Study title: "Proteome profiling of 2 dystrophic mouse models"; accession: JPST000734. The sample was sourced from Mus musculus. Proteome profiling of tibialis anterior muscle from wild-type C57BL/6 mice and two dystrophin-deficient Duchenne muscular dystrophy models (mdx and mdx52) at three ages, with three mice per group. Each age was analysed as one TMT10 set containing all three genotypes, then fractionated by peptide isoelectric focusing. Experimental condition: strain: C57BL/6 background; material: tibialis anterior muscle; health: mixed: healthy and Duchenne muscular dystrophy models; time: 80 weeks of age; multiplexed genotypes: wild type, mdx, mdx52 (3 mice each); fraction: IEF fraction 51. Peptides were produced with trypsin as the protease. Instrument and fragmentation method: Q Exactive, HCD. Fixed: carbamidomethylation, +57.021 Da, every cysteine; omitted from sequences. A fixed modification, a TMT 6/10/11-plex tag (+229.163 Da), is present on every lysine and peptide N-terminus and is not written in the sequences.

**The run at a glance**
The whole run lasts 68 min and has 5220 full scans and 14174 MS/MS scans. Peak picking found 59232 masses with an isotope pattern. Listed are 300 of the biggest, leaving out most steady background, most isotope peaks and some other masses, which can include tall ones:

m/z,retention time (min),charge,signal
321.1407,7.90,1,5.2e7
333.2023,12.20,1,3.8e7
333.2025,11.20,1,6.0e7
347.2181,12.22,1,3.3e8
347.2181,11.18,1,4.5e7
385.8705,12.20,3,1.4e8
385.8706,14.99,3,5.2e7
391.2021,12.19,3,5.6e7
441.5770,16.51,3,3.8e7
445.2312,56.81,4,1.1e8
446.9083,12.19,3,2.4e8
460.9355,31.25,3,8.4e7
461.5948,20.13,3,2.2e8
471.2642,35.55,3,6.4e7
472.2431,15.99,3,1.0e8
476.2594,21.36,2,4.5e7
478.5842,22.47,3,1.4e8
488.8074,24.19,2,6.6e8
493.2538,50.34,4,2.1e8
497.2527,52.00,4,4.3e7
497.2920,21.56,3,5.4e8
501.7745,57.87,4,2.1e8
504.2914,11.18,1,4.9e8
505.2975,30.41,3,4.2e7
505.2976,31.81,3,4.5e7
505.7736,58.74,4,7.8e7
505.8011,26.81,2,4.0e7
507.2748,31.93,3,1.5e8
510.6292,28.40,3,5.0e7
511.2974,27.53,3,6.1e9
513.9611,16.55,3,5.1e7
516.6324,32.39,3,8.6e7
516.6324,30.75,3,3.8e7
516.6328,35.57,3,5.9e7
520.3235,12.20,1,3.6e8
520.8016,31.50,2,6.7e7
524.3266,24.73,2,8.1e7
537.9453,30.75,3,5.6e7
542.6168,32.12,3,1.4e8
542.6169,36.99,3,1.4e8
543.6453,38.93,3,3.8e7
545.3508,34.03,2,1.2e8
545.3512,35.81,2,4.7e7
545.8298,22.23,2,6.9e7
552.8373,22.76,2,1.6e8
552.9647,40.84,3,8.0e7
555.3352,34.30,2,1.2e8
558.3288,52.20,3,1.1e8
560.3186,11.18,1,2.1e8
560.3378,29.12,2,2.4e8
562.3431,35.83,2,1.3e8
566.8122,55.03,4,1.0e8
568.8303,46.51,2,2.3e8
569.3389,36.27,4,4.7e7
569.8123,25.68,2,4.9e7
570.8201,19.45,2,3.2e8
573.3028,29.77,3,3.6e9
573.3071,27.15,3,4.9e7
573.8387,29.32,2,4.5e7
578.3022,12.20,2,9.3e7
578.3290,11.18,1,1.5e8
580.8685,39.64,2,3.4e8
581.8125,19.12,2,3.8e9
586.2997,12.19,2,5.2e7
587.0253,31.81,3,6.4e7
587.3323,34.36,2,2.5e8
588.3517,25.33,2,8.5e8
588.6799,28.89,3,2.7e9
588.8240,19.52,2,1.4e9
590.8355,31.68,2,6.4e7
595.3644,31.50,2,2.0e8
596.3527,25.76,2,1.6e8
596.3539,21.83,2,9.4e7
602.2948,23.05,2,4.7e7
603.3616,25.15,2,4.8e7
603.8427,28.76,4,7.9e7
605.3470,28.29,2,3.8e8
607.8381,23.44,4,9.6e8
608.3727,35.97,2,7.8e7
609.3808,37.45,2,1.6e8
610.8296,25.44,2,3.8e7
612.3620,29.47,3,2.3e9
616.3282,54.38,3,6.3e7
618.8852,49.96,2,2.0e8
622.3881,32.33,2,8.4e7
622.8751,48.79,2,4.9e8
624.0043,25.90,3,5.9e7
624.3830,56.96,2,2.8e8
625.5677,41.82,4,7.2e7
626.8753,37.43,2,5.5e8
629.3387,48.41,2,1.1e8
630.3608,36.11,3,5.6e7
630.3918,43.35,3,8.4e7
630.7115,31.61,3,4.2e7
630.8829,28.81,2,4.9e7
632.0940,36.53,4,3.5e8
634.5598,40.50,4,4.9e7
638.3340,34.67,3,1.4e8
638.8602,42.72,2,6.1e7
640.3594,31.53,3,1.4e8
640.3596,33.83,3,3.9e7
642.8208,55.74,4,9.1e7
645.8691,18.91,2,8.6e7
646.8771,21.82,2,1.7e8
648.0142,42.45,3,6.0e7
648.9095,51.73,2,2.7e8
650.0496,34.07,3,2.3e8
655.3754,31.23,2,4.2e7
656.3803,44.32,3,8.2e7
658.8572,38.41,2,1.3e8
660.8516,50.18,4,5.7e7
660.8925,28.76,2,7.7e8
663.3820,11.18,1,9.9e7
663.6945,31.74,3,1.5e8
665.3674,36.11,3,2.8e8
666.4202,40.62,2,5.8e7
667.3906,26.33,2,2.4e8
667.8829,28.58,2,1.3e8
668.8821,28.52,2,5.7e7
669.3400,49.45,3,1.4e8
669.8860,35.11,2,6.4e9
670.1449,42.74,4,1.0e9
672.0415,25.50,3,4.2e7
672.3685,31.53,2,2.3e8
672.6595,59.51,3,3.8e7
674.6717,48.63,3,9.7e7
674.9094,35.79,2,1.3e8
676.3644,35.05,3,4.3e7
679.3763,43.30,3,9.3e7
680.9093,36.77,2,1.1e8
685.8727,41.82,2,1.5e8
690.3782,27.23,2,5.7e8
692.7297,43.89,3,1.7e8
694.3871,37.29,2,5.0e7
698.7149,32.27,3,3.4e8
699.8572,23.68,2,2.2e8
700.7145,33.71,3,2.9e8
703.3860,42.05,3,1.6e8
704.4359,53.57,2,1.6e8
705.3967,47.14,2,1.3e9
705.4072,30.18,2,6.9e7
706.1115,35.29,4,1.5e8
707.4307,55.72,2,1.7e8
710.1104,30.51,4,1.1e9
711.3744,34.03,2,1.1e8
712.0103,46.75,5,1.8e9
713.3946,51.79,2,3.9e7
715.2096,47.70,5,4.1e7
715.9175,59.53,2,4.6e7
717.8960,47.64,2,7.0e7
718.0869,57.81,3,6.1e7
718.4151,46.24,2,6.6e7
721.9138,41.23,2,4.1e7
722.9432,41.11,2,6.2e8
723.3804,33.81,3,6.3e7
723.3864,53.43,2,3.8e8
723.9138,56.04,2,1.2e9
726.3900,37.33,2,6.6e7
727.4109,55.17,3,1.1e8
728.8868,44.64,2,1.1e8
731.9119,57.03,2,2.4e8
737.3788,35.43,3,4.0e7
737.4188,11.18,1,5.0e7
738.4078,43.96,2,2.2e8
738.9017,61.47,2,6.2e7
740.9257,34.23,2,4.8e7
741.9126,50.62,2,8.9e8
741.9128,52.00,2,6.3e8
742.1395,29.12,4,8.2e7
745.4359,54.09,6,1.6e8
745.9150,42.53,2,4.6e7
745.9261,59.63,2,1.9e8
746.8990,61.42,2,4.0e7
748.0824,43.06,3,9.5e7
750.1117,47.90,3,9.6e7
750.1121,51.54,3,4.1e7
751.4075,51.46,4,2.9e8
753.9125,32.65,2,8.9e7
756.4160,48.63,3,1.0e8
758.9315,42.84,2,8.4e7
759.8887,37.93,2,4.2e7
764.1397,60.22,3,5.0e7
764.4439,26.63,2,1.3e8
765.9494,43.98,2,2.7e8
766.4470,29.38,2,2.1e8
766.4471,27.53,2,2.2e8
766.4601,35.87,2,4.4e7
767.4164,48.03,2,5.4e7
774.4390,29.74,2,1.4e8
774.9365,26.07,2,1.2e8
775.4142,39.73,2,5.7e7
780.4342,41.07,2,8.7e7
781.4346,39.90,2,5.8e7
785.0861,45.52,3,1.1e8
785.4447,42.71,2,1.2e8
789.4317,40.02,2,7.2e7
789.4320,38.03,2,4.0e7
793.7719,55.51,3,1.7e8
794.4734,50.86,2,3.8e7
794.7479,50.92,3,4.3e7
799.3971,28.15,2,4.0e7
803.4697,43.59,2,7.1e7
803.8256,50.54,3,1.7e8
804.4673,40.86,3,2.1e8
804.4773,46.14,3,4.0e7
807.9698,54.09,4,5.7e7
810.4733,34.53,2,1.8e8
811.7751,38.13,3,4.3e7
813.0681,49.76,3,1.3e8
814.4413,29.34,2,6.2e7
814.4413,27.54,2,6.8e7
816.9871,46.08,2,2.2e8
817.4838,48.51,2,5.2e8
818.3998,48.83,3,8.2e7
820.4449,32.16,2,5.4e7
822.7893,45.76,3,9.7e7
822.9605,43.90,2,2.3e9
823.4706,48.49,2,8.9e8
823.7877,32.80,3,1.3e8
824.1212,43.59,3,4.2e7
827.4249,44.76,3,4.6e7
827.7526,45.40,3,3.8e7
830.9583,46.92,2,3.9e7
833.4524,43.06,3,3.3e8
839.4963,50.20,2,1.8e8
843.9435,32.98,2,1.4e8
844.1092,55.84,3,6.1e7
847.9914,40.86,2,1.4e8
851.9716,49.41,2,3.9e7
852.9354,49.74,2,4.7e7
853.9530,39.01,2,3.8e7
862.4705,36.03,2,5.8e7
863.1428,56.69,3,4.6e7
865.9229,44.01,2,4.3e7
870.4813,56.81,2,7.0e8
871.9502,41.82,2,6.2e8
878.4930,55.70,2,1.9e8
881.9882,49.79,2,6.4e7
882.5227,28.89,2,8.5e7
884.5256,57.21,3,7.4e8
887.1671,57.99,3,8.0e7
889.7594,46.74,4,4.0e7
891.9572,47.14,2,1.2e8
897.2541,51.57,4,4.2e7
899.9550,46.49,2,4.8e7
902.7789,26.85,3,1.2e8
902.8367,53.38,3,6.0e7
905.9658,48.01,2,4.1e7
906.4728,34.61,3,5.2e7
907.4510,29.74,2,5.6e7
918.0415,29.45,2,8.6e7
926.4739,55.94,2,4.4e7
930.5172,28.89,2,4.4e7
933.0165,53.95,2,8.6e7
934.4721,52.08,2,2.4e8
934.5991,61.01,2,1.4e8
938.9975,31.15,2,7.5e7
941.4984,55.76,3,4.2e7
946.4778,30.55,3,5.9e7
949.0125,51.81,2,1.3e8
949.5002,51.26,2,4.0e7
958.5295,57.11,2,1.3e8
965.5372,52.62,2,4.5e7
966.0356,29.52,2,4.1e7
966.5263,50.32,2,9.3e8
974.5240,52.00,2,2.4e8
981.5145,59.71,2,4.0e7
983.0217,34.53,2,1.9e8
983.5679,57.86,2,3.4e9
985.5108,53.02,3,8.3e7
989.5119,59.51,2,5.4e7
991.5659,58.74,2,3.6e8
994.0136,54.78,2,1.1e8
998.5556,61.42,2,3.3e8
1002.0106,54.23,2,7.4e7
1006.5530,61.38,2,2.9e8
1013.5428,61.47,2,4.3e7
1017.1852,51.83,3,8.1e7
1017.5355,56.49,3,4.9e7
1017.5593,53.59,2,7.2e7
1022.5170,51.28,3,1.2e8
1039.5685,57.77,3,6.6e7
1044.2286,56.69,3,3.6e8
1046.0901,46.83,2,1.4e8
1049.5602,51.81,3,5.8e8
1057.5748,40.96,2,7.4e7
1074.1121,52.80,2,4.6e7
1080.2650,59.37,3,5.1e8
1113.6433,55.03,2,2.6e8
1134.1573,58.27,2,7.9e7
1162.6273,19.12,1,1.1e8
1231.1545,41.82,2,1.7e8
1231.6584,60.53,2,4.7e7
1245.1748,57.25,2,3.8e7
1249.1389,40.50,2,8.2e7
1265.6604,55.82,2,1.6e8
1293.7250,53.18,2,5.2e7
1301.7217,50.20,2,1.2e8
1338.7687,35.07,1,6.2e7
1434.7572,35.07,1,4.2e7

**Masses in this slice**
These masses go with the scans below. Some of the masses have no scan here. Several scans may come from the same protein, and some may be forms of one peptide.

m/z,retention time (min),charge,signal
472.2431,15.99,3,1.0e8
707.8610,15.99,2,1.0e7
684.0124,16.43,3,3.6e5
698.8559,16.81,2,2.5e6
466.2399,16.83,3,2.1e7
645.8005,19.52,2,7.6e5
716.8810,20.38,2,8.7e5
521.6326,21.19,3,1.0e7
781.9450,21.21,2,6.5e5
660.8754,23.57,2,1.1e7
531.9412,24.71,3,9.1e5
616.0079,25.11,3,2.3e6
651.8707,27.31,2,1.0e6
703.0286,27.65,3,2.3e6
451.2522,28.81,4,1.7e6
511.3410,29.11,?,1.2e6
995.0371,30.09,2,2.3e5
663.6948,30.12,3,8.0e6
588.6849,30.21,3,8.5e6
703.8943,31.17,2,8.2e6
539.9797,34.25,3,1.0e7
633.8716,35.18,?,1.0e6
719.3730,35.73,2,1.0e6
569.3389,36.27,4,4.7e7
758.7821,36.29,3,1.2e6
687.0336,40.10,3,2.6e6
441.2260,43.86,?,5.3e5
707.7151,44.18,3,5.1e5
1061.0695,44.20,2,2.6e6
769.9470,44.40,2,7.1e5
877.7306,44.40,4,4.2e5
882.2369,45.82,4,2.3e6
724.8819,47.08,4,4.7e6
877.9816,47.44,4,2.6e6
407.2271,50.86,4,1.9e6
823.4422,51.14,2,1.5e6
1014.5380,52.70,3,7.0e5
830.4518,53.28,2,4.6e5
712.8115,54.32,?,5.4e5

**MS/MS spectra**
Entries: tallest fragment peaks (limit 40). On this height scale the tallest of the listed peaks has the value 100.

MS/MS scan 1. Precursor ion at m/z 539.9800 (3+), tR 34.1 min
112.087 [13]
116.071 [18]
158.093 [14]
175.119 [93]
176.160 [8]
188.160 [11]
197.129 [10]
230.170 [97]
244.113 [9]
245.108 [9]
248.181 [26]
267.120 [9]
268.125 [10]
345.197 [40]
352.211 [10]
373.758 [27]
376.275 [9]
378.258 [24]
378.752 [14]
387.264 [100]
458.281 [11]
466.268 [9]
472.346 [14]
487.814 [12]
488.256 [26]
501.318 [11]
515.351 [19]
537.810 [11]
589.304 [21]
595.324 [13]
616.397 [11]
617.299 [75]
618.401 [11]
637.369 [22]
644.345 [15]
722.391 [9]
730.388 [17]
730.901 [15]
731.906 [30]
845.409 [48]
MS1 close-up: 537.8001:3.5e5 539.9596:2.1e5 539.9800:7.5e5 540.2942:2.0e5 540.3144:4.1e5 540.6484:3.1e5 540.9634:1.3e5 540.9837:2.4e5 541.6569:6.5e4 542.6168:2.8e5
Peptide: DE(me)EIDQLKR
Assignment confidence: highly likely
Fragment matches:
112.087  immonium R-NH3
158.093  y(1)-NH3
175.119  y(1)
230.170  cleaved tag
345.197  b(1)
378.752  y(4)-NH3++
387.264  y(4)++
488.256  b(2)
501.318  y(6)++
515.351  y(2)-NH3
589.304  a(3)
617.299  b(3)
637.369  y(8)++
730.388  b(4)
845.409  b(5)

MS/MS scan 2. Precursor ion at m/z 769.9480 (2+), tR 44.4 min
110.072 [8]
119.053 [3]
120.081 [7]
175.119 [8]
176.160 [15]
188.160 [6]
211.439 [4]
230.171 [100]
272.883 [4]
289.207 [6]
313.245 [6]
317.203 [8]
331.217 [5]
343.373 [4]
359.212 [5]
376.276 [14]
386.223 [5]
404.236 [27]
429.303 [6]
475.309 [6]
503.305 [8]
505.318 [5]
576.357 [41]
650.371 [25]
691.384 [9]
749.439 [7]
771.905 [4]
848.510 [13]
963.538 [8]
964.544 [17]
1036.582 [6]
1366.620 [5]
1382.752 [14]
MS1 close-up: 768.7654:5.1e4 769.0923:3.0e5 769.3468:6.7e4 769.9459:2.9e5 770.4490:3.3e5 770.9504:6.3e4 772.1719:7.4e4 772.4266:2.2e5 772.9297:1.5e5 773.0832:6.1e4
Peptide: SSVFVVDAKE
Assignment confidence: almost certain
Fragment matches:
120.081  immonium F
230.171  cleaved tag
289.207  a(1)
317.203  b(1)
386.223  b(2)-H2O
404.236  b(2)
429.303  internal-AK
475.309  a(3)
503.305  b(3)
505.318  y(2)
576.357  y(3)
650.371  b(4)
691.384  y(4)
749.439  b(5)
848.510  b(6)
963.538  b(7)
1036.582  y(7)

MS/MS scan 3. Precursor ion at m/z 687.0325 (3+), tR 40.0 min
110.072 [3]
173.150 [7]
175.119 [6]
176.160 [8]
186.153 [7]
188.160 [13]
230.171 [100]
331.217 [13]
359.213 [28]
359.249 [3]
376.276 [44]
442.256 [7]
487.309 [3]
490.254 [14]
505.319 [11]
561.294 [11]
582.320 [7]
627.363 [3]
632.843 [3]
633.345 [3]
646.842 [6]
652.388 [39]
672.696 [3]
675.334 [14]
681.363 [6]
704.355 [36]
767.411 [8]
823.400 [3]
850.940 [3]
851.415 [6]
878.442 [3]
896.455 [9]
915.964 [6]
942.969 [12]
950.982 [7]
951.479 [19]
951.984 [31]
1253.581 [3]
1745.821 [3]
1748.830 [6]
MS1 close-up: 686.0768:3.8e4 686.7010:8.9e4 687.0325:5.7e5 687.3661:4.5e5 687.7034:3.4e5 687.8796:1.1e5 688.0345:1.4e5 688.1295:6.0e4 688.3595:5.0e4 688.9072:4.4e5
Peptide: EMANMKEDFEK
Assignment confidence: almost certain
Fragment matches:
230.171  cleaved tag
331.217  a(1)
359.213  b(1)
359.249  y(1)-NH3
376.276  y(1)
487.309  y(2)-H2O
490.254  b(2)
505.319  y(2)
561.294  b(3)
582.320  b(6)++
627.363  y(6)++
646.842  b(7)++
652.388  y(3)
675.334  b(4)
681.363  prec-NH3+++
704.355  b(8)++
767.411  y(4)
850.940  y(10)++
878.442  y(5)-H2O
896.455  y(5)

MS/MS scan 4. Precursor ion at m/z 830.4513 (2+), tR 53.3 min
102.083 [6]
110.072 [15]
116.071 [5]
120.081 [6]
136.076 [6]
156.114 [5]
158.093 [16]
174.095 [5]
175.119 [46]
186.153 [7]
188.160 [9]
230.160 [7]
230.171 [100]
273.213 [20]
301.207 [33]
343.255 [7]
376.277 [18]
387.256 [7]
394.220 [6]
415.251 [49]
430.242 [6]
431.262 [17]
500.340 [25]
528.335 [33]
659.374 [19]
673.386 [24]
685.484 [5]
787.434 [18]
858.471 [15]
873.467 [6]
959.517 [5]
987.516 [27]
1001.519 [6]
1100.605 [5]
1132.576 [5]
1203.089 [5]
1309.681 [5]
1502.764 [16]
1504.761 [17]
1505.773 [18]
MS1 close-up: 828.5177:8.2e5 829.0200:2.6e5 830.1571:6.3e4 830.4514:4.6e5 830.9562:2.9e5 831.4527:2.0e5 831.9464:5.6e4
Peptide: ANLMQAEIEE(me)LR
Assignment confidence: highly likely
Fragment matches:
158.093  y(1)-NH3
175.119  y(1)
230.171  cleaved tag
273.213  a(1)
301.207  b(1)
387.256  a(2)
415.251  b(2)
431.262  y(3)
500.340  a(3)
528.335  b(3)
659.374  b(4)
673.386  y(5)
787.434  b(5)
858.471  b(6)
873.467  y(7)
959.517  a(7)
987.516  b(7)
1001.519  y(8)
1100.605  b(8)
1132.576  y(9)

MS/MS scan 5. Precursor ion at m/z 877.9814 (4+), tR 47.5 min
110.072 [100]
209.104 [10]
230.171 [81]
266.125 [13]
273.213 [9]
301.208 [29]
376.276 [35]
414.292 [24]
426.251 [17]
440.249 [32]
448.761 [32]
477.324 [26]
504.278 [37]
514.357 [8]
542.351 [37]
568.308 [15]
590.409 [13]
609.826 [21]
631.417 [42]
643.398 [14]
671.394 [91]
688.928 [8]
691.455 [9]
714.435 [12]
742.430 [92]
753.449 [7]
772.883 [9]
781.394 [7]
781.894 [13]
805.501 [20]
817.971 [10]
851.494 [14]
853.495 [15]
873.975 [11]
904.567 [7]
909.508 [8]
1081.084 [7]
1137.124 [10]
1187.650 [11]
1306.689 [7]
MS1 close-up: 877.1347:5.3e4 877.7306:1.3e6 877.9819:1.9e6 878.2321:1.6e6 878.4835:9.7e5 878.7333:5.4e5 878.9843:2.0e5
Peptide: unknown

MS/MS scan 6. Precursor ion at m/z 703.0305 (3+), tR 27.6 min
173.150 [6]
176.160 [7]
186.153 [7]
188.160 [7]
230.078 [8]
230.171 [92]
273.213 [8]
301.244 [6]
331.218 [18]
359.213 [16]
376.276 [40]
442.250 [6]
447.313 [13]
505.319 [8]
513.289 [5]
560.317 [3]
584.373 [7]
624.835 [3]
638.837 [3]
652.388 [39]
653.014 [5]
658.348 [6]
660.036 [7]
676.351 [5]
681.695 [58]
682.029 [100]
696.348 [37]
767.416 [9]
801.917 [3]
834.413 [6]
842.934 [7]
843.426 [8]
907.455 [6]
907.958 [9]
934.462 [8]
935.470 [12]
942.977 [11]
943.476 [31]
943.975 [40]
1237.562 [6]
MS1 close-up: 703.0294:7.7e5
Against scan 3, this peptide measures about 47.99 Da heavier. The peaks in common include scan 3's b(1), y(1), y(2), y(3) and y(4).
Peptide: EM(ox)ANM(diox)KEDFEK
Assignment confidence: highly likely
Fragment matches:
230.171  cleaved tag
331.218  a(1)
359.213  b(1)
376.276  y(1)
442.250  b(2)-CH4SO
505.319  y(2)
513.289  b(3)-CH4SO
652.388  y(3)
681.695  prec-CH4SO+++
682.029  prec-CH4SO+++ M+1
767.416  y(4)

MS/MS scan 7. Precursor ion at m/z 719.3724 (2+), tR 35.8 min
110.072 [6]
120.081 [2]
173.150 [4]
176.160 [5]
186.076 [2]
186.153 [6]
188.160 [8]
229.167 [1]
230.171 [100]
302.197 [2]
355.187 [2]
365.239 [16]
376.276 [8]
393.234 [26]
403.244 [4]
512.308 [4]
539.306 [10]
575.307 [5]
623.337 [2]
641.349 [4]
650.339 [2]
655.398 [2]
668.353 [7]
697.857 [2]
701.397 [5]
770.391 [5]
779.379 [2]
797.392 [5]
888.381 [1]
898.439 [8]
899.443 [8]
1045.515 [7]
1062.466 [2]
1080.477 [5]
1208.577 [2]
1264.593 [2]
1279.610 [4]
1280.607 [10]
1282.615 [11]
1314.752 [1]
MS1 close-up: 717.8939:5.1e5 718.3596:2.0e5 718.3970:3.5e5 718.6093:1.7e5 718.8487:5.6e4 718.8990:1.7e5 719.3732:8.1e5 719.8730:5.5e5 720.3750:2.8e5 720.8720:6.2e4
Peptide: YFTEEM(diox)K
Assignment confidence: highly likely
Fragment matches:
120.081  immonium F
230.171  cleaved tag
365.239  a(1)
376.276  y(1)
393.234  b(1)
512.308  a(2)
539.306  y(2)
623.337  b(3)-H2O
641.349  b(3)
650.339  y(3)-H2O
668.353  y(3)
770.391  b(4)
779.379  y(4)-H2O
797.392  y(4)
898.439  y(5)
899.443  b(5)
1045.515  y(6)
1062.466  b(6)

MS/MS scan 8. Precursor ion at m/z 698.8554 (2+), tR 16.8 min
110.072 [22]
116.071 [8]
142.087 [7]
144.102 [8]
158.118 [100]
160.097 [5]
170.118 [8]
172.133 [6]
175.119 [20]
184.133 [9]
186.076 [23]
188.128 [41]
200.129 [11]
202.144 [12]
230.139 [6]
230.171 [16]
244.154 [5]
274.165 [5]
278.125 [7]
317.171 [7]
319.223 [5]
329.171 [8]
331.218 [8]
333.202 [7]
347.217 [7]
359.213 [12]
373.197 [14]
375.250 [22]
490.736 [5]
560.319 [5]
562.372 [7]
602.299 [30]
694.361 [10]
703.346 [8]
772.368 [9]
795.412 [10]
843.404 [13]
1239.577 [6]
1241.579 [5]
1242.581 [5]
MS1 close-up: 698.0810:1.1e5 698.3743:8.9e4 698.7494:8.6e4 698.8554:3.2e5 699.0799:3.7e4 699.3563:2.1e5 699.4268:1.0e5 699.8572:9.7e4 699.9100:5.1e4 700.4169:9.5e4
Peptide: EQDTS(-h2o)AHLER
Assignment confidence: highly likely
Fragment matches:
110.072  immonium H
175.119  y(1)
230.171  cleaved tag
278.125  internal-S(-h2o)AH
331.218  a(1)
359.213  b(1)
490.736  b(7)++
602.299  b(3)
694.361  y(6)
703.346  b(4)
772.368  b(5)
795.412  y(7)
843.404  b(6)

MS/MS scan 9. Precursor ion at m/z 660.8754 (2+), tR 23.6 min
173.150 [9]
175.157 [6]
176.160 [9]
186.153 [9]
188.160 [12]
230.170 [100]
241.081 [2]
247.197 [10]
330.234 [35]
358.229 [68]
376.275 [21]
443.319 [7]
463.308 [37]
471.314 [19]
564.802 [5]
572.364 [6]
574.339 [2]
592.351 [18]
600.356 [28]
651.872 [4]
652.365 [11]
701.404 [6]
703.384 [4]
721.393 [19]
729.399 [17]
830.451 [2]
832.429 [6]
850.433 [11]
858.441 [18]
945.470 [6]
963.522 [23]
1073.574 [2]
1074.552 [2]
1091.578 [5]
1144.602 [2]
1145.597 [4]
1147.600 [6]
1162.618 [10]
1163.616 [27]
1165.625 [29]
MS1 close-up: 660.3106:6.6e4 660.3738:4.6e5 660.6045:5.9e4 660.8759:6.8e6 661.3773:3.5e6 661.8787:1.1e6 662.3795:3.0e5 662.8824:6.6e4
Peptide: QLEEESK
Assignment confidence: almost certain
Fragment matches:
230.170  cleaved tag
330.234  a(1)
358.229  b(1)
376.275  y(1)
443.319  a(2)
463.308  y(2)
471.314  b(2)
572.364  a(3)
574.339  y(3)-H2O
592.351  y(3)
600.356  b(3)
651.872  prec-H2O++
652.365  prec-NH3++
701.404  a(4)
703.384  y(4)-H2O
721.393  y(4)
729.399  b(4)
830.451  a(5)
832.429  y(5)-H2O
850.433  y(5)
858.441  b(5)
945.470  b(6)
963.522  y(6)

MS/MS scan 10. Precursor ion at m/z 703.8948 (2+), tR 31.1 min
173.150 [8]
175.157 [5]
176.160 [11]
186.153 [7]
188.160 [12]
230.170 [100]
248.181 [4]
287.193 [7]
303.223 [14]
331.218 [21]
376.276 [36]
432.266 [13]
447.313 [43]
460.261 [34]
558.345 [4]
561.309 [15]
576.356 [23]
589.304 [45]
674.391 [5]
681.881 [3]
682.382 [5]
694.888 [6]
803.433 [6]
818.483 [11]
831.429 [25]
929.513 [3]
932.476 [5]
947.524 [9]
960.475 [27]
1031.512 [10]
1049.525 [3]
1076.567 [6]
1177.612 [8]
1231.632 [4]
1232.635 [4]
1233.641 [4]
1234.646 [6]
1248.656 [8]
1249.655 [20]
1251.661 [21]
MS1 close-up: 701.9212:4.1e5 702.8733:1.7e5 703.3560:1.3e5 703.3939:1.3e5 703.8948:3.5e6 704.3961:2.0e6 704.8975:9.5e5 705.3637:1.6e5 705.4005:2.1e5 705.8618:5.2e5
Peptide: TEELEEAK
Assignment confidence: almost certain
Fragment matches:
230.170  cleaved tag
303.223  a(1)
331.218  b(1)
376.276  y(1)
432.266  a(2)
447.313  y(2)
460.261  b(2)
558.345  y(3)-H2O
561.309  a(3)
576.356  y(3)
589.304  b(3)
694.888  prec-H2O++
803.433  a(5)
818.483  y(5)
831.429  b(5)
929.513  y(6)-H2O
932.476  a(6)
947.524  y(6)
960.475  b(6)
1031.512  b(7)
1076.567  y(7)

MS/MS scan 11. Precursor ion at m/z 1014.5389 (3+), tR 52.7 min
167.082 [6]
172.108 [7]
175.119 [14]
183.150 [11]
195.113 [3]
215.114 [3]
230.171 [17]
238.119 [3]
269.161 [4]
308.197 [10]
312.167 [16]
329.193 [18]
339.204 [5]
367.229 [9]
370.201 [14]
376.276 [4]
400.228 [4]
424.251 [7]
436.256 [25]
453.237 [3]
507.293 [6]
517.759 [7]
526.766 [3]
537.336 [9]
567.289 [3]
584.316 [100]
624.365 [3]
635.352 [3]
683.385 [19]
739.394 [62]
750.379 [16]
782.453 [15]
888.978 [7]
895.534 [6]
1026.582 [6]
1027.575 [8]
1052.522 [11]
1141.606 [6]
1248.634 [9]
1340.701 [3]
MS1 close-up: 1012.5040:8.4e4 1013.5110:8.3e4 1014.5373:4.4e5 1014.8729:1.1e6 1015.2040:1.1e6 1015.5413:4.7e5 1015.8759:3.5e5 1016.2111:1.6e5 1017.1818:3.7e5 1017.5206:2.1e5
Peptide: HGLSDPSEITPPIQAQDMIVVPSAPGR
Assignment confidence: almost certain
Fragment matches:
175.119  y(1)
195.113  internal-PP
215.114  y(2)-NH3
230.171  cleaved tag
308.197  internal-PPI
312.167  y(3)-NH3
329.193  y(3)
339.204  internal-PIQ
367.229  b(1)
370.201  b(5)++
400.228  y(4)
424.251  b(2)
436.256  internal-PPIQ
453.237  b(7)-H2O++
507.293  internal-PPIQA
517.759  b(8)-H2O++
526.766  b(8)++
537.336  b(3)
567.289  y(6)-NH3
584.316  y(6)
624.365  b(4)
635.352  internal-PPIQAQ
683.385  y(7)
739.394  b(5)
782.453  y(8)
895.534  y(9)
1026.582  y(10)
1052.522  b(8)
1141.606  y(11)
1248.634  b(10)-H2O
1340.701  y(13)

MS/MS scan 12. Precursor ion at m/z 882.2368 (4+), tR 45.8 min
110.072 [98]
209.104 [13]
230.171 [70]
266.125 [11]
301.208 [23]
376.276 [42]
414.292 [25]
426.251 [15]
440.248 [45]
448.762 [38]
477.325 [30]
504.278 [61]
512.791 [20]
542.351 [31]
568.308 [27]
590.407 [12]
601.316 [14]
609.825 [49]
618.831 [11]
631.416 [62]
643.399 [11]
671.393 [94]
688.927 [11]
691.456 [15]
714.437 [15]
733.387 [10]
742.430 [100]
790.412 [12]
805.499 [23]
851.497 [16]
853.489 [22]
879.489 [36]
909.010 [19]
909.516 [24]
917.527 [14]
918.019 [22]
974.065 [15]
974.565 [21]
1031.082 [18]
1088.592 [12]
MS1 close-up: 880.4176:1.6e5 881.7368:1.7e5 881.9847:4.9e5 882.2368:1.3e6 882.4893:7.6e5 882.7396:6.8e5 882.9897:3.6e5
Peptide: ALQEAHQQTLDDLQAEEDKVNTLTK
Assignment confidence: almost certain
Fragment matches:
110.072  immonium H
209.104  internal-AH
230.171  cleaved tag
266.125  internal-HQ
301.208  b(1)
376.276  y(1)
414.292  b(2)
440.248  b(6)++
477.325  y(2)
504.278  b(7)++
542.351  b(3)
568.308  b(8)++
590.407  y(3)
609.825  b(9)-H2O++
618.831  b(9)++
631.416  y(7)++
643.399  a(4)
671.393  b(4)
688.927  y(8)++
691.456  y(4)
714.437  a(5)
742.430  b(5)
805.499  y(5)
851.497  a(6)
853.489  y(11)++
879.489  b(6)
909.010  y(12)-NH3++
909.516  y(12)-NH3++ M+1
917.527  y(12)++
974.065  y(13)++
974.565  y(13)++ M+1

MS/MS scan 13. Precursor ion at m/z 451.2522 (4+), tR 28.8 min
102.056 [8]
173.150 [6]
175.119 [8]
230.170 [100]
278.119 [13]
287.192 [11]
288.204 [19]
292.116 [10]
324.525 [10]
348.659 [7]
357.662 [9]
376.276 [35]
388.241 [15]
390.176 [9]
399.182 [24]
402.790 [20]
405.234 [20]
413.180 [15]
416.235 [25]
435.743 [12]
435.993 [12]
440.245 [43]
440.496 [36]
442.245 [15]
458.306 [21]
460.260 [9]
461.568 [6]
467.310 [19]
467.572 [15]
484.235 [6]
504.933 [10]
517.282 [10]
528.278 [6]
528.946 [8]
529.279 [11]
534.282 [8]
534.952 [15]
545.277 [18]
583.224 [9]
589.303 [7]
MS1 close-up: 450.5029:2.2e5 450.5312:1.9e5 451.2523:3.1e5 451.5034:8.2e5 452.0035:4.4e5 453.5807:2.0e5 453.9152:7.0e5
Relative to scan 10, the neutral mass is about 395.20 Da heavier. The peaks in common include that scan's b(2), b(3) and y(1).
Peptide: TEELEEAKK and a calcium ion in place of two protons (+37.947 Da), position not fixed by the fragments
Assignment confidence: highly likely
Fragment matches:
102.056  immonium E
230.170  cleaved tag
376.276  y(1)
402.790  y(3)++
405.234  y(6)+++
442.245  b(2)-H2O
458.306  y(4)-H2O++
460.260  b(2)
467.310  y(4)++
589.303  b(3)

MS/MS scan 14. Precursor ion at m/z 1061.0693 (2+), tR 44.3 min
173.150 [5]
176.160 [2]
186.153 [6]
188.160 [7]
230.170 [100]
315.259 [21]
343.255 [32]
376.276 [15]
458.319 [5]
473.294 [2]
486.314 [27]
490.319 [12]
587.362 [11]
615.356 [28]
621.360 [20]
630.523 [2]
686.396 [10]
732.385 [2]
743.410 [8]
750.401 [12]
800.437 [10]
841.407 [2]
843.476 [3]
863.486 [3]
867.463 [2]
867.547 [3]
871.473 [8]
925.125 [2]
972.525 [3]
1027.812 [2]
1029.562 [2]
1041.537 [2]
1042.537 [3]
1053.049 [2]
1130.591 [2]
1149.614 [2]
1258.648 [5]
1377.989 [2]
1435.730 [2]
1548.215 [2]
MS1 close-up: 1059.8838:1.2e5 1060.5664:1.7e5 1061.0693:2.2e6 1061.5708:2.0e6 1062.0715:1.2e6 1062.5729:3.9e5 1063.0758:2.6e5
Peptide: LE(me)EAGGATSAQIEMNK
Assignment confidence: highly likely
Fragment matches:
230.170  cleaved tag
315.259  a(1)
343.255  b(1)
376.276  y(1)
458.319  a(2)
473.294  y(2)-NH3
486.314  b(2)
490.319  y(2)
587.362  a(3)
615.356  b(3)
621.360  y(3)
686.396  b(4)
732.385  y(4)-H2O
743.410  b(5)
750.401  y(4)
800.437  b(6)
843.476  a(7)
863.486  y(5)
871.473  b(7)
972.525  b(8)
1041.537  b(9)-H2O
1042.537  b(9)-H2O M+1
1130.591  b(10)
1149.614  y(8)
1258.648  b(11)

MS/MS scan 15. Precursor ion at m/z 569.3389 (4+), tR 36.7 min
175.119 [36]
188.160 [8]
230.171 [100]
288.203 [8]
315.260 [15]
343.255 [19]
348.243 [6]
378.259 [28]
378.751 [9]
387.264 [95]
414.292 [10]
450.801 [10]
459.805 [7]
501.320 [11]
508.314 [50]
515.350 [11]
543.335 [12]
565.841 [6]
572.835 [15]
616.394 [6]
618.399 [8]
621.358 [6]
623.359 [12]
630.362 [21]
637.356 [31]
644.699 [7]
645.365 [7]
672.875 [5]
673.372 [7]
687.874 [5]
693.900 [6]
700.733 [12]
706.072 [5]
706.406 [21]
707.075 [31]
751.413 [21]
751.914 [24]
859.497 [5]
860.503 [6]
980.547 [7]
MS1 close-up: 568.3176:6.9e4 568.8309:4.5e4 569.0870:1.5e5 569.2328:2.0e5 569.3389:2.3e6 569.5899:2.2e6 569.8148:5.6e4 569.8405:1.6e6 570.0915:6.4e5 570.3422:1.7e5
Compared with scan 1, the neutral mass is about 656.41 Da heavier. The peaks in common include scan 1's y(1), y(4)++ and y(6)++.
Peptide: IAEKDEEIDQLKR
Assignment confidence: almost certain
Fragment matches:
175.119  y(1)
230.171  cleaved tag
315.260  a(1)
343.255  b(1)
378.751  y(4)-NH3++
387.264  y(4)++
414.292  b(2)
450.801  b(4)++
501.320  y(6)++
508.314  b(5)++
515.350  y(2)-NH3
543.335  b(3)
565.841  y(7)++
572.835  b(6)++
621.358  y(8)-H2O++
630.362  y(8)++
637.356  b(7)++
644.699  y(12)+++
673.372  internal-AEKD
687.874  y(9)++
693.900  b(8)++
751.413  b(9)++
751.914  b(9)++ M+1

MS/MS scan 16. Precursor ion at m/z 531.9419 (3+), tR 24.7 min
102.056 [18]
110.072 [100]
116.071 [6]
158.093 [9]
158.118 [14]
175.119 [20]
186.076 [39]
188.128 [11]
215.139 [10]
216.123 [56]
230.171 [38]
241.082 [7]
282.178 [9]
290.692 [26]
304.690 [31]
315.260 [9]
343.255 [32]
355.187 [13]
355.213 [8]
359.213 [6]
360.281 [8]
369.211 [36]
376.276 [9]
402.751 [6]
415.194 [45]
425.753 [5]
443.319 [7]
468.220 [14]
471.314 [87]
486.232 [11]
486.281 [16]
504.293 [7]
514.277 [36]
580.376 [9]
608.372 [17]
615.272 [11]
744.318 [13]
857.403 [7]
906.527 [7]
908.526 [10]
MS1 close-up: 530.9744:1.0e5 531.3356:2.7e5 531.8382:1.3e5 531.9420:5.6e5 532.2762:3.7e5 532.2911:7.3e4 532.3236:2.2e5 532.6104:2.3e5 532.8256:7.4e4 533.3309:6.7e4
Peptide: IQHELEEAE(-h2o)ER
Assignment confidence: less likely
Alternatives: LQHELEEAE(-h2o)ER (less likely); IQHELEEAEE(-h2o)R (less likely)
Fragment matches under the best match:
102.056  immonium E
110.072  immonium H
158.093  y(1)-NH3
175.119  y(1)
230.171  cleaved tag
241.082  internal-E(-h2o)E
304.690  b(3)++
315.260  a(1)
343.255  b(1)
369.211  b(4)++
415.194  y(3)
425.753  b(5)++
443.319  a(2)
468.220  y(4)-H2O
471.314  b(2)
486.232  y(4)
580.376  a(3)
608.372  b(3)
615.272  y(5)
744.318  y(6)
857.403  y(7)

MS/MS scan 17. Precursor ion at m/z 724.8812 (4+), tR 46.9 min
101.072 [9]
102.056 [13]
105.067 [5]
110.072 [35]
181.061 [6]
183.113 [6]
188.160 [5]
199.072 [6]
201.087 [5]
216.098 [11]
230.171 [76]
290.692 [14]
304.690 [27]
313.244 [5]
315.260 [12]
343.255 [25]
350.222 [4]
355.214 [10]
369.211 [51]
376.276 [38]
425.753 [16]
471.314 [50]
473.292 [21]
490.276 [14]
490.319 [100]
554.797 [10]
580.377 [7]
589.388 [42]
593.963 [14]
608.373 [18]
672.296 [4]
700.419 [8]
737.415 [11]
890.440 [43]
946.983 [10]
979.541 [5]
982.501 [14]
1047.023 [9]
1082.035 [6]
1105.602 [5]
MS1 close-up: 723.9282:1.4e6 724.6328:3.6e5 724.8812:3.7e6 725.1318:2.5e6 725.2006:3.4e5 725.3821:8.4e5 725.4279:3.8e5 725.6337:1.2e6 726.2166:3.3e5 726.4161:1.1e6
Peptide: IQHELEEAEERADIAESQVNK
Assignment confidence: about even
Alternatives: LQHELEEAEERADIAESQVNK (about even)
Fragment matches under the best match:
101.072  immonium Q
102.056  immonium E
110.072  immonium H
201.087  internal-EA
216.098  internal-SQ
230.171  cleaved tag
304.690  b(3)++
315.260  a(1)
343.255  b(1)
369.211  b(4)++
376.276  y(1)
425.753  b(5)++
471.314  b(2)
473.292  y(2)-NH3
490.276  b(6)++
490.319  y(2)
554.797  b(7)++
580.377  a(3)
589.388  y(3)
593.963  b(13)+++
608.373  b(3)
700.419  y(4)-NH3
737.415  b(4)
890.440  b(13)++
946.983  b(14)++
979.541  b(6)
982.501  b(15)++
1047.023  b(16)++
1082.035  b(17)-NH3++

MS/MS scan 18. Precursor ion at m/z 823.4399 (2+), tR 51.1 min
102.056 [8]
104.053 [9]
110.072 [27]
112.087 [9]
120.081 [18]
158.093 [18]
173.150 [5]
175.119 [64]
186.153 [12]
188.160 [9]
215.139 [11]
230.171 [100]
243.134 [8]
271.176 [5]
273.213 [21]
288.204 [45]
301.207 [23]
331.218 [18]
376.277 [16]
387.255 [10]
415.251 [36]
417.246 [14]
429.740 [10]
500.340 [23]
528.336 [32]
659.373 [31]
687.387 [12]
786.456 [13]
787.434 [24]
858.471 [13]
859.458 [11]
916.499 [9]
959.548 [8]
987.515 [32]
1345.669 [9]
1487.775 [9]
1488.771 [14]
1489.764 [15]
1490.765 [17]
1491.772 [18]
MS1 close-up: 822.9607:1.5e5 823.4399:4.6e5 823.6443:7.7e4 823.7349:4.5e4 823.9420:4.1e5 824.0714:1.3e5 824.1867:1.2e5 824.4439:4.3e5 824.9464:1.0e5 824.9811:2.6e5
Against scan 4, the neutral mass is about 14.02 Da lighter. Shared peaks include that scan's b(1), b(2), b(3), b(4), b(5), b(6), b(7) and y(1). Moved by the same mass: scan 4's y(3) to 417.246, y(7) to 859.458.
Peptide: ANLMQAEIEELR
Assignment confidence: highly likely
Fragment matches:
102.056  immonium E
104.053  immonium M
112.087  immonium R-NH3
158.093  y(1)-NH3
175.119  y(1)
215.139  internal-EI-CO
230.171  cleaved tag
243.134  internal-EI
271.176  y(2)-NH3
273.213  a(1)
288.204  y(2)
301.207  b(1)
387.255  a(2)
415.251  b(2)
417.246  y(3)
500.340  a(3)
528.336  b(3)
659.373  b(4)
787.434  b(5)
858.471  b(6)
859.458  y(7)
987.515  b(7)
1345.669  y(11)

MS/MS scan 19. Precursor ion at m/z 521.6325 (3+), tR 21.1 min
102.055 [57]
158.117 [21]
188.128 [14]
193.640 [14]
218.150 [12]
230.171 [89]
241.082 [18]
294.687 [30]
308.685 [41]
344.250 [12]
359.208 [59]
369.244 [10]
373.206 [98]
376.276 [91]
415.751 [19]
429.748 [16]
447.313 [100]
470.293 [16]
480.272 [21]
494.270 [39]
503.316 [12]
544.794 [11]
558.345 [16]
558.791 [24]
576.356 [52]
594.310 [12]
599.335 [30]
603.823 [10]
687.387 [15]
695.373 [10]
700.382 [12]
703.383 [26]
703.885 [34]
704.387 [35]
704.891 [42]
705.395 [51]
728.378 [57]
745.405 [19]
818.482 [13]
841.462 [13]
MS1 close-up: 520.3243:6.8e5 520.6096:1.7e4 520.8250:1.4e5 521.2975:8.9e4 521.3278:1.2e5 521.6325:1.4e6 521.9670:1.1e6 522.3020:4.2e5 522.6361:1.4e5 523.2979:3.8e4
Against scan 10, the neutral mass is about 156.10 Da heavier. The peaks in common include scan 10's y(1), y(2), y(3) and y(5). Moved by the same mass: scan 10's b(3) to 745.405 (b(4) here).
Peptide: RTEELEEAK
Assignment confidence: almost certain
Fragment matches:
102.055  immonium E
193.640  b(1)++
230.171  cleaved tag
308.685  b(3)++
373.206  b(4)++
376.276  y(1)
429.748  b(5)++
447.313  y(2)
470.293  b(2)-NH3
494.270  b(6)++
558.345  y(3)-H2O
558.791  b(7)++
576.356  y(3)
594.310  b(8)++
599.335  b(3)-NH3
687.387  y(4)-H2O
705.395  y(4)
728.378  b(4)-NH3
745.405  b(4)
818.482  y(5)
841.462  b(5)-NH3

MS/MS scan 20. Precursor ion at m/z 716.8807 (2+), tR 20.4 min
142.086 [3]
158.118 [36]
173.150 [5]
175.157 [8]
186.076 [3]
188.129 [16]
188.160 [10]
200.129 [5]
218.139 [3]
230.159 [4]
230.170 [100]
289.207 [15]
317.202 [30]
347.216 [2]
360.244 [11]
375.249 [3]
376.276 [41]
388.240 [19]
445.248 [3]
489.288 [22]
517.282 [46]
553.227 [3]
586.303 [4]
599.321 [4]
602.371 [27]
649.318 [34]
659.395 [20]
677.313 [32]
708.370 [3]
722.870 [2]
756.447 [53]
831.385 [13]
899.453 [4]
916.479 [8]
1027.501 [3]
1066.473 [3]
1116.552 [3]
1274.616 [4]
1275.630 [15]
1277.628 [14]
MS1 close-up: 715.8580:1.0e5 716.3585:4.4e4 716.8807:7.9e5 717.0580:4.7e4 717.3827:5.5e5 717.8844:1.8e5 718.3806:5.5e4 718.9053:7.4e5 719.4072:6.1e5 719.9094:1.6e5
Peptide: SAECPGPEK
Assignment confidence: almost certain
Fragment matches:
230.170  cleaved tag
289.207  a(1)
317.202  b(1)
360.244  a(2)
376.276  y(1)
388.240  b(2)
489.288  a(3)
517.282  b(3)
602.371  y(3)
649.318  a(4)
659.395  y(4)
677.313  b(4)
708.370  prec-NH3++
756.447  y(5)
831.385  b(6)
899.453  y(6)-NH3
916.479  y(6)
1027.501  y(7)-H2O
1116.552  y(8)

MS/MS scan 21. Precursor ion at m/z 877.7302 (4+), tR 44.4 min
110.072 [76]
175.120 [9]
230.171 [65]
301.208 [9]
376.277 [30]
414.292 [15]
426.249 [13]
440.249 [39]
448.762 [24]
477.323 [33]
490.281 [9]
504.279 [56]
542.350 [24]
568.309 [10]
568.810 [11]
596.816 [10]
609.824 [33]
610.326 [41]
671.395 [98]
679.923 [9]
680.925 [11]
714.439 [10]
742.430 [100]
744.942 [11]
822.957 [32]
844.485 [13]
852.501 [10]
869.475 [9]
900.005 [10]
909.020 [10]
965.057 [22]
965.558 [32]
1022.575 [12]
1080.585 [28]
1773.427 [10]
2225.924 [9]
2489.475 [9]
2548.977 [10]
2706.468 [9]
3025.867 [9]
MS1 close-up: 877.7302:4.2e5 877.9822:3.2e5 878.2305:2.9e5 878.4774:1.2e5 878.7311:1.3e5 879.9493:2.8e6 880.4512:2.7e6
Relative to scan 12, this peptide measures about 18.03 Da lighter. Recurring here: that scan's b(3), b(4), b(5), b(6)++, b(7)++, b(8)++, y(1) and y(2). Shifted by that mass, divided by the ion's charge: that scan's y(8)++ to 679.923, y(11)++ to 844.485, y(13)++ to 965.057.
Peptide: ALQEAHQQTLDDLQAEED(-h2o)KVNTLTK
Assignment confidence: more likely than not
Alternatives: ALQEAHQQTLDDLQAEEDKVNT(-h2o)LTK (less likely)
Fragment matches under the best match:
110.072  immonium H
230.171  cleaved tag
301.208  b(1)
376.277  y(1)
414.292  b(2)
440.249  b(6)++
477.323  y(2)
504.279  b(7)++
542.350  b(3)
568.309  b(8)++
568.810  b(8)++ M+1
609.824  b(9)-H2O++
610.326  b(9)-H2O++ M+1
671.395  b(4)
679.923  y(8)++
714.439  a(5)
742.430  b(5)
844.485  y(11)++
900.005  y(12)-NH3++
965.057  y(13)++
965.558  y(13)++ M+1
1022.575  y(14)++

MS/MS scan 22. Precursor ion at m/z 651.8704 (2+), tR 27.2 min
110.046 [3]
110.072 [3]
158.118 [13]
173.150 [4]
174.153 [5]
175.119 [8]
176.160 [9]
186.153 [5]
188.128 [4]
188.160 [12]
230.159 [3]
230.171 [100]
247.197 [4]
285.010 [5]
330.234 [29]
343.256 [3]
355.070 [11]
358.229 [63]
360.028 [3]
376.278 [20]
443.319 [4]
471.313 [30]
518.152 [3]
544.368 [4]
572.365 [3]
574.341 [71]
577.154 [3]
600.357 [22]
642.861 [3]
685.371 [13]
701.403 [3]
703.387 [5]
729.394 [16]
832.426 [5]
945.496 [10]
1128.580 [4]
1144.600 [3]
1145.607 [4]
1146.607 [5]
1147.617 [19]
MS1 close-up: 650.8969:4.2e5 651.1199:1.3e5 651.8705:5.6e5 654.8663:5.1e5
Relative to scan 9, this peptide measures about 18.01 Da lighter. Recurring here: scan 9's b(1), b(2), b(3), b(4) and y(1). Moved by the same mass: scan 9's y(3) to 574.341, y(4) to 703.387, y(5) to 832.426.
Peptide: QLEEES(-h2o)K
Assignment confidence: more likely than not
Alternatives: QLEEE(-h2o)SK (less likely)
Fragment matches under the best match:
230.171  cleaved tag
330.234  a(1)
358.229  b(1)
376.278  y(1)
443.319  a(2)
471.313  b(2)
572.365  a(3)
574.341  y(3)
600.357  b(3)
642.861  prec-H2O++
685.371  y(4)-H2O
701.403  a(4)
703.387  y(4)
729.394  b(4)
832.426  y(5)

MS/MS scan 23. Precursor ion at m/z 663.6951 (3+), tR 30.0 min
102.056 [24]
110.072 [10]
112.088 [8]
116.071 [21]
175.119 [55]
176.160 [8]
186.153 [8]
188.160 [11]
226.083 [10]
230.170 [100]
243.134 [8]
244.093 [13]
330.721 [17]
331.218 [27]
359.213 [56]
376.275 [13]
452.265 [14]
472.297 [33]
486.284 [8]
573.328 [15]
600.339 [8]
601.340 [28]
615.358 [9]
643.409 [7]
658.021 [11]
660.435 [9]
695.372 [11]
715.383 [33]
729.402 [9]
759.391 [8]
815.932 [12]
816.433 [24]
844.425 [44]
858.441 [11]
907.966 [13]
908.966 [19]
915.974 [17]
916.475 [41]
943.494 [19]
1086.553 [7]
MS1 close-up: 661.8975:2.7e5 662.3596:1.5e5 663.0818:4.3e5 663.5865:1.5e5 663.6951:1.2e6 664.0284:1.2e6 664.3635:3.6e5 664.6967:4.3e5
Peptide: ELENEVE(me)NEQKR
Assignment confidence: highly likely
Fragment matches:
102.056  immonium E
112.088  immonium R-NH3
175.119  y(1)
226.083  internal-EN-H2O
230.170  cleaved tag
243.134  internal-LE
244.093  internal-EN
330.721  y(3)++
331.218  a(1)
359.213  b(1)
452.265  y(5)++
472.297  b(2)
573.328  y(7)++
601.340  b(3)
643.409  y(3)-NH3
658.021  prec-NH3+++
660.435  y(3)
715.383  b(4)
759.391  y(10)++
815.932  y(11)++
816.433  a(5)
844.425  b(5)
943.494  b(6)
1086.553  b(7)

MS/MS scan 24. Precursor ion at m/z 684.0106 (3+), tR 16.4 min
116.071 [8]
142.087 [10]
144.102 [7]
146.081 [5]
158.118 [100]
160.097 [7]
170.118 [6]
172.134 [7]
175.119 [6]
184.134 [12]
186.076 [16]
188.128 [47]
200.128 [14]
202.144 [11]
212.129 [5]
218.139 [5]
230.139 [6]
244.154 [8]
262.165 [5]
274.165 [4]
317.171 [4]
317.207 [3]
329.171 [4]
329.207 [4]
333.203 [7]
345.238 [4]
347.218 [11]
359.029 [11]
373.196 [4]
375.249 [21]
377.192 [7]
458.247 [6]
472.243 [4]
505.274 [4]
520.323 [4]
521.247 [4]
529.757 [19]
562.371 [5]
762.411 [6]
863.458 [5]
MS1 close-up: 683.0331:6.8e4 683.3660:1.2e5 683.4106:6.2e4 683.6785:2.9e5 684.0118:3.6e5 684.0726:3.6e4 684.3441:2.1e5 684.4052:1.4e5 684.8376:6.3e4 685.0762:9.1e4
Peptide: REEGNQDQTGSLTQTR via the M+1 peak
Assignment confidence: highly likely
Fragment matches:
175.119  y(1)
373.196  y(7)-NH3++
472.243  b(6)++
505.274  y(4)
521.247  b(7)-NH3++
529.757  b(7)++
762.411  y(7)
863.458  y(8)

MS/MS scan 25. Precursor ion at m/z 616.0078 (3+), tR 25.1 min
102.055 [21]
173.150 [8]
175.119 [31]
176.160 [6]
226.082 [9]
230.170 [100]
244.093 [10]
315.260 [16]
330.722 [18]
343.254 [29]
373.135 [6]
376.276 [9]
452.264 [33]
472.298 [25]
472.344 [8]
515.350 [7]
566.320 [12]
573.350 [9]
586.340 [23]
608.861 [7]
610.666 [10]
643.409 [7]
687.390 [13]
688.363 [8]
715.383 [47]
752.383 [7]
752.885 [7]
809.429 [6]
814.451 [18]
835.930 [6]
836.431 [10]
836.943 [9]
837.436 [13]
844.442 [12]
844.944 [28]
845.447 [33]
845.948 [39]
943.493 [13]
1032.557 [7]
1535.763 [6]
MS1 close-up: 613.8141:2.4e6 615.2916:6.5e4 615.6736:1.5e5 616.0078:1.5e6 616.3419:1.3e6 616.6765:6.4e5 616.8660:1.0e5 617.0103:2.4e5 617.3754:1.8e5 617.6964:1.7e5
Relative to scan 23, the neutral mass is about 143.06 Da lighter. Shared peaks include that scan's y(1), y(3)++ and y(5)++. Shifted by that mass: scan 23's b(7) to 943.493 (b(6) here).
Peptide: LENEVENEQKR
Assignment confidence: almost certain
Fragment matches:
102.055  immonium E
175.119  y(1)
226.082  internal-EN-H2O
230.170  cleaved tag
244.093  internal-EN
315.260  a(1)
330.722  y(3)++
343.254  b(1)
373.135  internal-ENE
452.264  y(5)++
472.298  b(2)
515.350  y(2)-NH3
566.320  y(7)++
586.340  b(3)
643.409  y(3)-NH3
687.390  a(4)
715.383  b(4)
752.383  y(10)++
752.885  y(10)++ M+1
814.451  b(5)
943.493  b(6)
1032.557  y(6)

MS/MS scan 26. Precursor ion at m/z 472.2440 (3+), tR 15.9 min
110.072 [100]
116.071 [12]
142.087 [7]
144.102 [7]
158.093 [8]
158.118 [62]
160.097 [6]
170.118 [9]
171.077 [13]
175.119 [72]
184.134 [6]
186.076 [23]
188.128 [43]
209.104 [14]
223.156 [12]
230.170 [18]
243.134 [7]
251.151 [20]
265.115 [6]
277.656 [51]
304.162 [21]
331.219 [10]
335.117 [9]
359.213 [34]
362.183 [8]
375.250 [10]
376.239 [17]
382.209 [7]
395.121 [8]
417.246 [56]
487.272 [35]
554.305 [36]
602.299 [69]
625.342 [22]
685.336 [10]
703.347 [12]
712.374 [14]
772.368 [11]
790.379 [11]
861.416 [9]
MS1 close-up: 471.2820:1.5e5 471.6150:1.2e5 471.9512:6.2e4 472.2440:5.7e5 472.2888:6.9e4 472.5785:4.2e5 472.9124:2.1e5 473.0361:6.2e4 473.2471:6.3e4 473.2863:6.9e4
Against scan 8, the neutral mass is about 18.01 Da heavier. The peaks in common include scan 8's b(1), b(3), b(4) and y(1). Moved by the same mass: that scan's b(5) to 790.379, b(6) to 861.416, y(6) to 712.374.
Peptide: EQDTSAHLER
Assignment confidence: almost certain
Fragment matches:
110.072  immonium H
158.093  y(1)-NH3
175.119  y(1)
209.104  internal-AH
223.156  internal-HL-CO
230.170  cleaved tag
243.134  internal-LE
251.151  internal-HL
277.656  y(4)++
304.162  y(2)
331.219  a(1)
359.213  b(1)
417.246  y(3)
487.272  b(2)
554.305  y(4)
602.299  b(3)
625.342  y(5)
685.336  b(4)-H2O
703.347  b(4)
712.374  y(6)
772.368  b(5)-H2O
790.379  b(5)
861.416  b(6)

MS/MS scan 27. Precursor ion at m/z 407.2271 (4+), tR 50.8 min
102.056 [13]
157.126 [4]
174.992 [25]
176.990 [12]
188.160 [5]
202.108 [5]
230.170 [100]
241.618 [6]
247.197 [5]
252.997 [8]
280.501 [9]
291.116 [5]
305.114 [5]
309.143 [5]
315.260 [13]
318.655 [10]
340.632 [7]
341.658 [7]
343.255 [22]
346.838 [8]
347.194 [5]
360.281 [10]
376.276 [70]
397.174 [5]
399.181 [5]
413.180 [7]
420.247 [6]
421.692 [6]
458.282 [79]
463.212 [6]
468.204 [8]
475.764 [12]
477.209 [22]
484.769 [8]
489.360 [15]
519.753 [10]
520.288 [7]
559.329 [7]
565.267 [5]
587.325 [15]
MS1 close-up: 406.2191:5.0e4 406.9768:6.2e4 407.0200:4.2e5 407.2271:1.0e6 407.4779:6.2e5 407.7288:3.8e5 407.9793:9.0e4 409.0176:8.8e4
Peptide: LDEAEQLALK + a calcium ion in place of two protons (+37.947 Da) (site open)
Assignment confidence: about even
Alternatives: LDEAEQIALK with a calcium ion in place of two protons (+37.947 Da) (unlocalised) (about even)
Fragment matches under the best match:
102.056  immonium E
230.170  cleaved tag
315.260  a(1)
343.255  b(1)
376.276  y(1)
458.282  b(2)
475.764  y(6)-H2O++
484.769  y(6)++
489.360  y(2)
520.288  y(7)++
559.329  a(3)
587.325  b(3)

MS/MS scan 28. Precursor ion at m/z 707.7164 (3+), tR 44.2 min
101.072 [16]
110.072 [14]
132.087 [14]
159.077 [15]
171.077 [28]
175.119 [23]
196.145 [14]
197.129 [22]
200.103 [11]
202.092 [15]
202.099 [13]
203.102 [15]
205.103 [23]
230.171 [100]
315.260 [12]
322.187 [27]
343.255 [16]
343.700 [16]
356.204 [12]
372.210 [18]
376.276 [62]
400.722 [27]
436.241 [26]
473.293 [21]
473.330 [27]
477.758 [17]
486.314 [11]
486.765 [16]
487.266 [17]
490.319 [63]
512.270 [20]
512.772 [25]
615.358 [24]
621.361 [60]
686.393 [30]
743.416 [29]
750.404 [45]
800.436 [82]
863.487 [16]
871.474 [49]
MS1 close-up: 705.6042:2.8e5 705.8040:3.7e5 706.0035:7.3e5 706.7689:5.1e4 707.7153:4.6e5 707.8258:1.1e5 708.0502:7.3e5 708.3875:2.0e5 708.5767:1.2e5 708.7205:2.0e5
Same neutral mass as scan 14, at another charge and at about the same time. The peaks in common include that scan's b(5), b(6), b(7), y(1), y(2), y(3), y(4) and y(5).
Peptide: LE(me)EAGGATSAQIEMNK
Assignment confidence: highly likely
Fragment matches:
101.072  immonium Q
159.077  internal-SA
200.103  internal-AQ
230.171  cleaved tag
315.260  a(1)
343.255  b(1)
376.276  y(1)
473.293  y(2)-NH3
486.314  b(2)
487.266  y(6)-H2O++
490.319  y(2)
615.358  b(3)
621.361  y(3)
686.393  b(4)
743.416  b(5)
750.404  y(4)
800.436  b(6)
863.487  y(5)
871.474  b(7)

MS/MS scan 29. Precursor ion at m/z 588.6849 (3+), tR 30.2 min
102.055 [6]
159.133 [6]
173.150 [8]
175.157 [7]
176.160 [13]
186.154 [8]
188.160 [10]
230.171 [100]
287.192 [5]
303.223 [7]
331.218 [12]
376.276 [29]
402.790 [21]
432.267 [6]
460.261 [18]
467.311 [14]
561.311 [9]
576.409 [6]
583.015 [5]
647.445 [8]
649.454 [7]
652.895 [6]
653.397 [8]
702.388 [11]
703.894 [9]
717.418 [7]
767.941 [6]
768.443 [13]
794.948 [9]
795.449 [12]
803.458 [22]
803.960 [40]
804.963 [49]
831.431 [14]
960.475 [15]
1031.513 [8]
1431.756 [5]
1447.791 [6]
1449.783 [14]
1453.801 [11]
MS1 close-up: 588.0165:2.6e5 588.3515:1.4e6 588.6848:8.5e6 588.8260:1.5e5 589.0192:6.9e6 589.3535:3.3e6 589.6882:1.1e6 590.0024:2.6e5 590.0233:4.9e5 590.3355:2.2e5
Compared with scan 13, the neutral mass is about 37.95 Da lighter. Recurring here: that scan's b(2), y(1), y(3)++ and y(4)++.
Peptide: TEELEEAKK
Assignment confidence: almost certain
Fragment matches:
102.055  immonium E
230.171  cleaved tag
303.223  a(1)
331.218  b(1)
376.276  y(1)
402.790  y(3)++
432.267  a(2)
460.261  b(2)
467.311  y(4)++
561.311  a(3)
583.015  prec-NH3+++
652.895  y(7)++
653.397  y(7)++ M+1
702.388  b(4)
717.418  y(8)++
831.431  b(5)
960.475  b(6)
1031.513  b(7)

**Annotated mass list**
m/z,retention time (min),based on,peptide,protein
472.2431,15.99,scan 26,EQDTSAHLER,Myh4 (or a close relative)
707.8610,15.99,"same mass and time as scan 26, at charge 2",EQDTSAHLER,Myh4 (or a close relative)
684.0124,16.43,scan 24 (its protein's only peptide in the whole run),REEGNQDQTGSLTQTR via the M+1 peak,Arhgef17 (rests on one peptide)
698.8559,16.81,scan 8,EQDTS(-h2o)AHLER,Myh4 (or a close relative)
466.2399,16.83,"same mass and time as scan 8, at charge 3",EQDTS(-h2o)AHLER,Myh4 (or a close relative)
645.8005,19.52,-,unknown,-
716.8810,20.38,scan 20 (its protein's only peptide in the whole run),SAECPGPEK,Fetub (rests on one peptide)
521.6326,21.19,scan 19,RTEELEEAK,Myh4 (or a close relative)
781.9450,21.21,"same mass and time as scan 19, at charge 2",RTEELEEAK,Myh4 (or a close relative)
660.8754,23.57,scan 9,QLEEESK,Myh4 (or a close relative)
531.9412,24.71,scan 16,IQHELEEAE(-h2o)ER (site uncertain),Myh4 (or a close relative)
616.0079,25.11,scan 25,LENEVENEQKR,Myh4
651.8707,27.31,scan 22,QLEEES(-h2o)K (site uncertain),Myh4 (or a close relative)
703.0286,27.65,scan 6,EM(ox)ANM(diox)KEDFEK,Myh4
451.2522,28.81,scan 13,TEELEEAKK with a calcium ion in place of two protons (+37.947 Da); the site is not settled,Myh4 (or a close relative)
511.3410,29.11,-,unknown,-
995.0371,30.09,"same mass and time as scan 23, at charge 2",ELENEVE(me)NEQKR,Myh4
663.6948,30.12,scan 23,ELENEVE(me)NEQKR,Myh4
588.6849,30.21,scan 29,TEELEEAKK,Myh4 (or a close relative)
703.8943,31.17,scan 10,TEELEEAK,Myh4 (or a close relative)
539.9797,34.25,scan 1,DE(me)EIDQLKR,Myh4 (or a close relative)
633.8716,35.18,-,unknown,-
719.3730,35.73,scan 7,YFTEEM(diox)K,Myom2
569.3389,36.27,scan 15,IAEKDEEIDQLKR,Myh4 (or a close relative)
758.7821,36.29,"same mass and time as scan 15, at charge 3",IAEKDEEIDQLKR,Myh4 (or a close relative)
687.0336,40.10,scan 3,EMANMKEDFEK,Myh4
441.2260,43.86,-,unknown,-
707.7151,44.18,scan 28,LE(me)EAGGATSAQIEMNK,Myh4 (or a close relative)
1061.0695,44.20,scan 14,LE(me)EAGGATSAQIEMNK,Myh4 (or a close relative)
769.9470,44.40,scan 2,SSVFVVDAKE,Myh4 (or a close relative)
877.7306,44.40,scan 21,ALQEAHQQTLDDLQAEED(-h2o)KVNTLTK (uncertain),"Myh4 (or a close relative), if the peptide is right"
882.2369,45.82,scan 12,ALQEAHQQTLDDLQAEEDKVNTLTK,Myh4 (or a close relative)
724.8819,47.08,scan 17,IQHELEEAEERADIAESQVNK (I or L uncertain),Myh4 (or a close relative)
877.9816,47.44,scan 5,unknown,-
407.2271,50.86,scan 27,"LDEAEQLALK plus a calcium ion in place of two protons (+37.947 Da), site not determined (I or L uncertain)",Myh4 (or a close relative)
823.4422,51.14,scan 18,ANLMQAEIEELR,Myh4
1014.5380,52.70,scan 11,HGLSDPSEITPPIQAQDMIVVPSAPGR,Myom2
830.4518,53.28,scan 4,ANLMQAEIEE(me)LR,Myh4
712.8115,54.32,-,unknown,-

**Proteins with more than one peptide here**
- Scans 1, 2, 3, 4, 6, 8, 9, 10, 12, 13, 14, 15, 16, 17, 18, 19, 22, 23, 25, 26, 27, 28 and 29: 17 peptides of Myosin-4 (Myh4, Q5SX39). These scans cover residues 36-45, 852-862, 1002-1026, 1154-1169, 1322-1328, 1386-1395, 1580-1592, 1682-1693, 1776-1785, 1801-1810, 1825-1836 and 1903-1923 of its 1939 residues. 13 of the peptides could also come from a close relative. Scan 21 may belong here too.
- Scans 7 and 11: 2 peptides of Myomesin 2 (Myom2, Q14BI5). These scans cover residues 591-617 and 1255-1261 of its 1463 residues.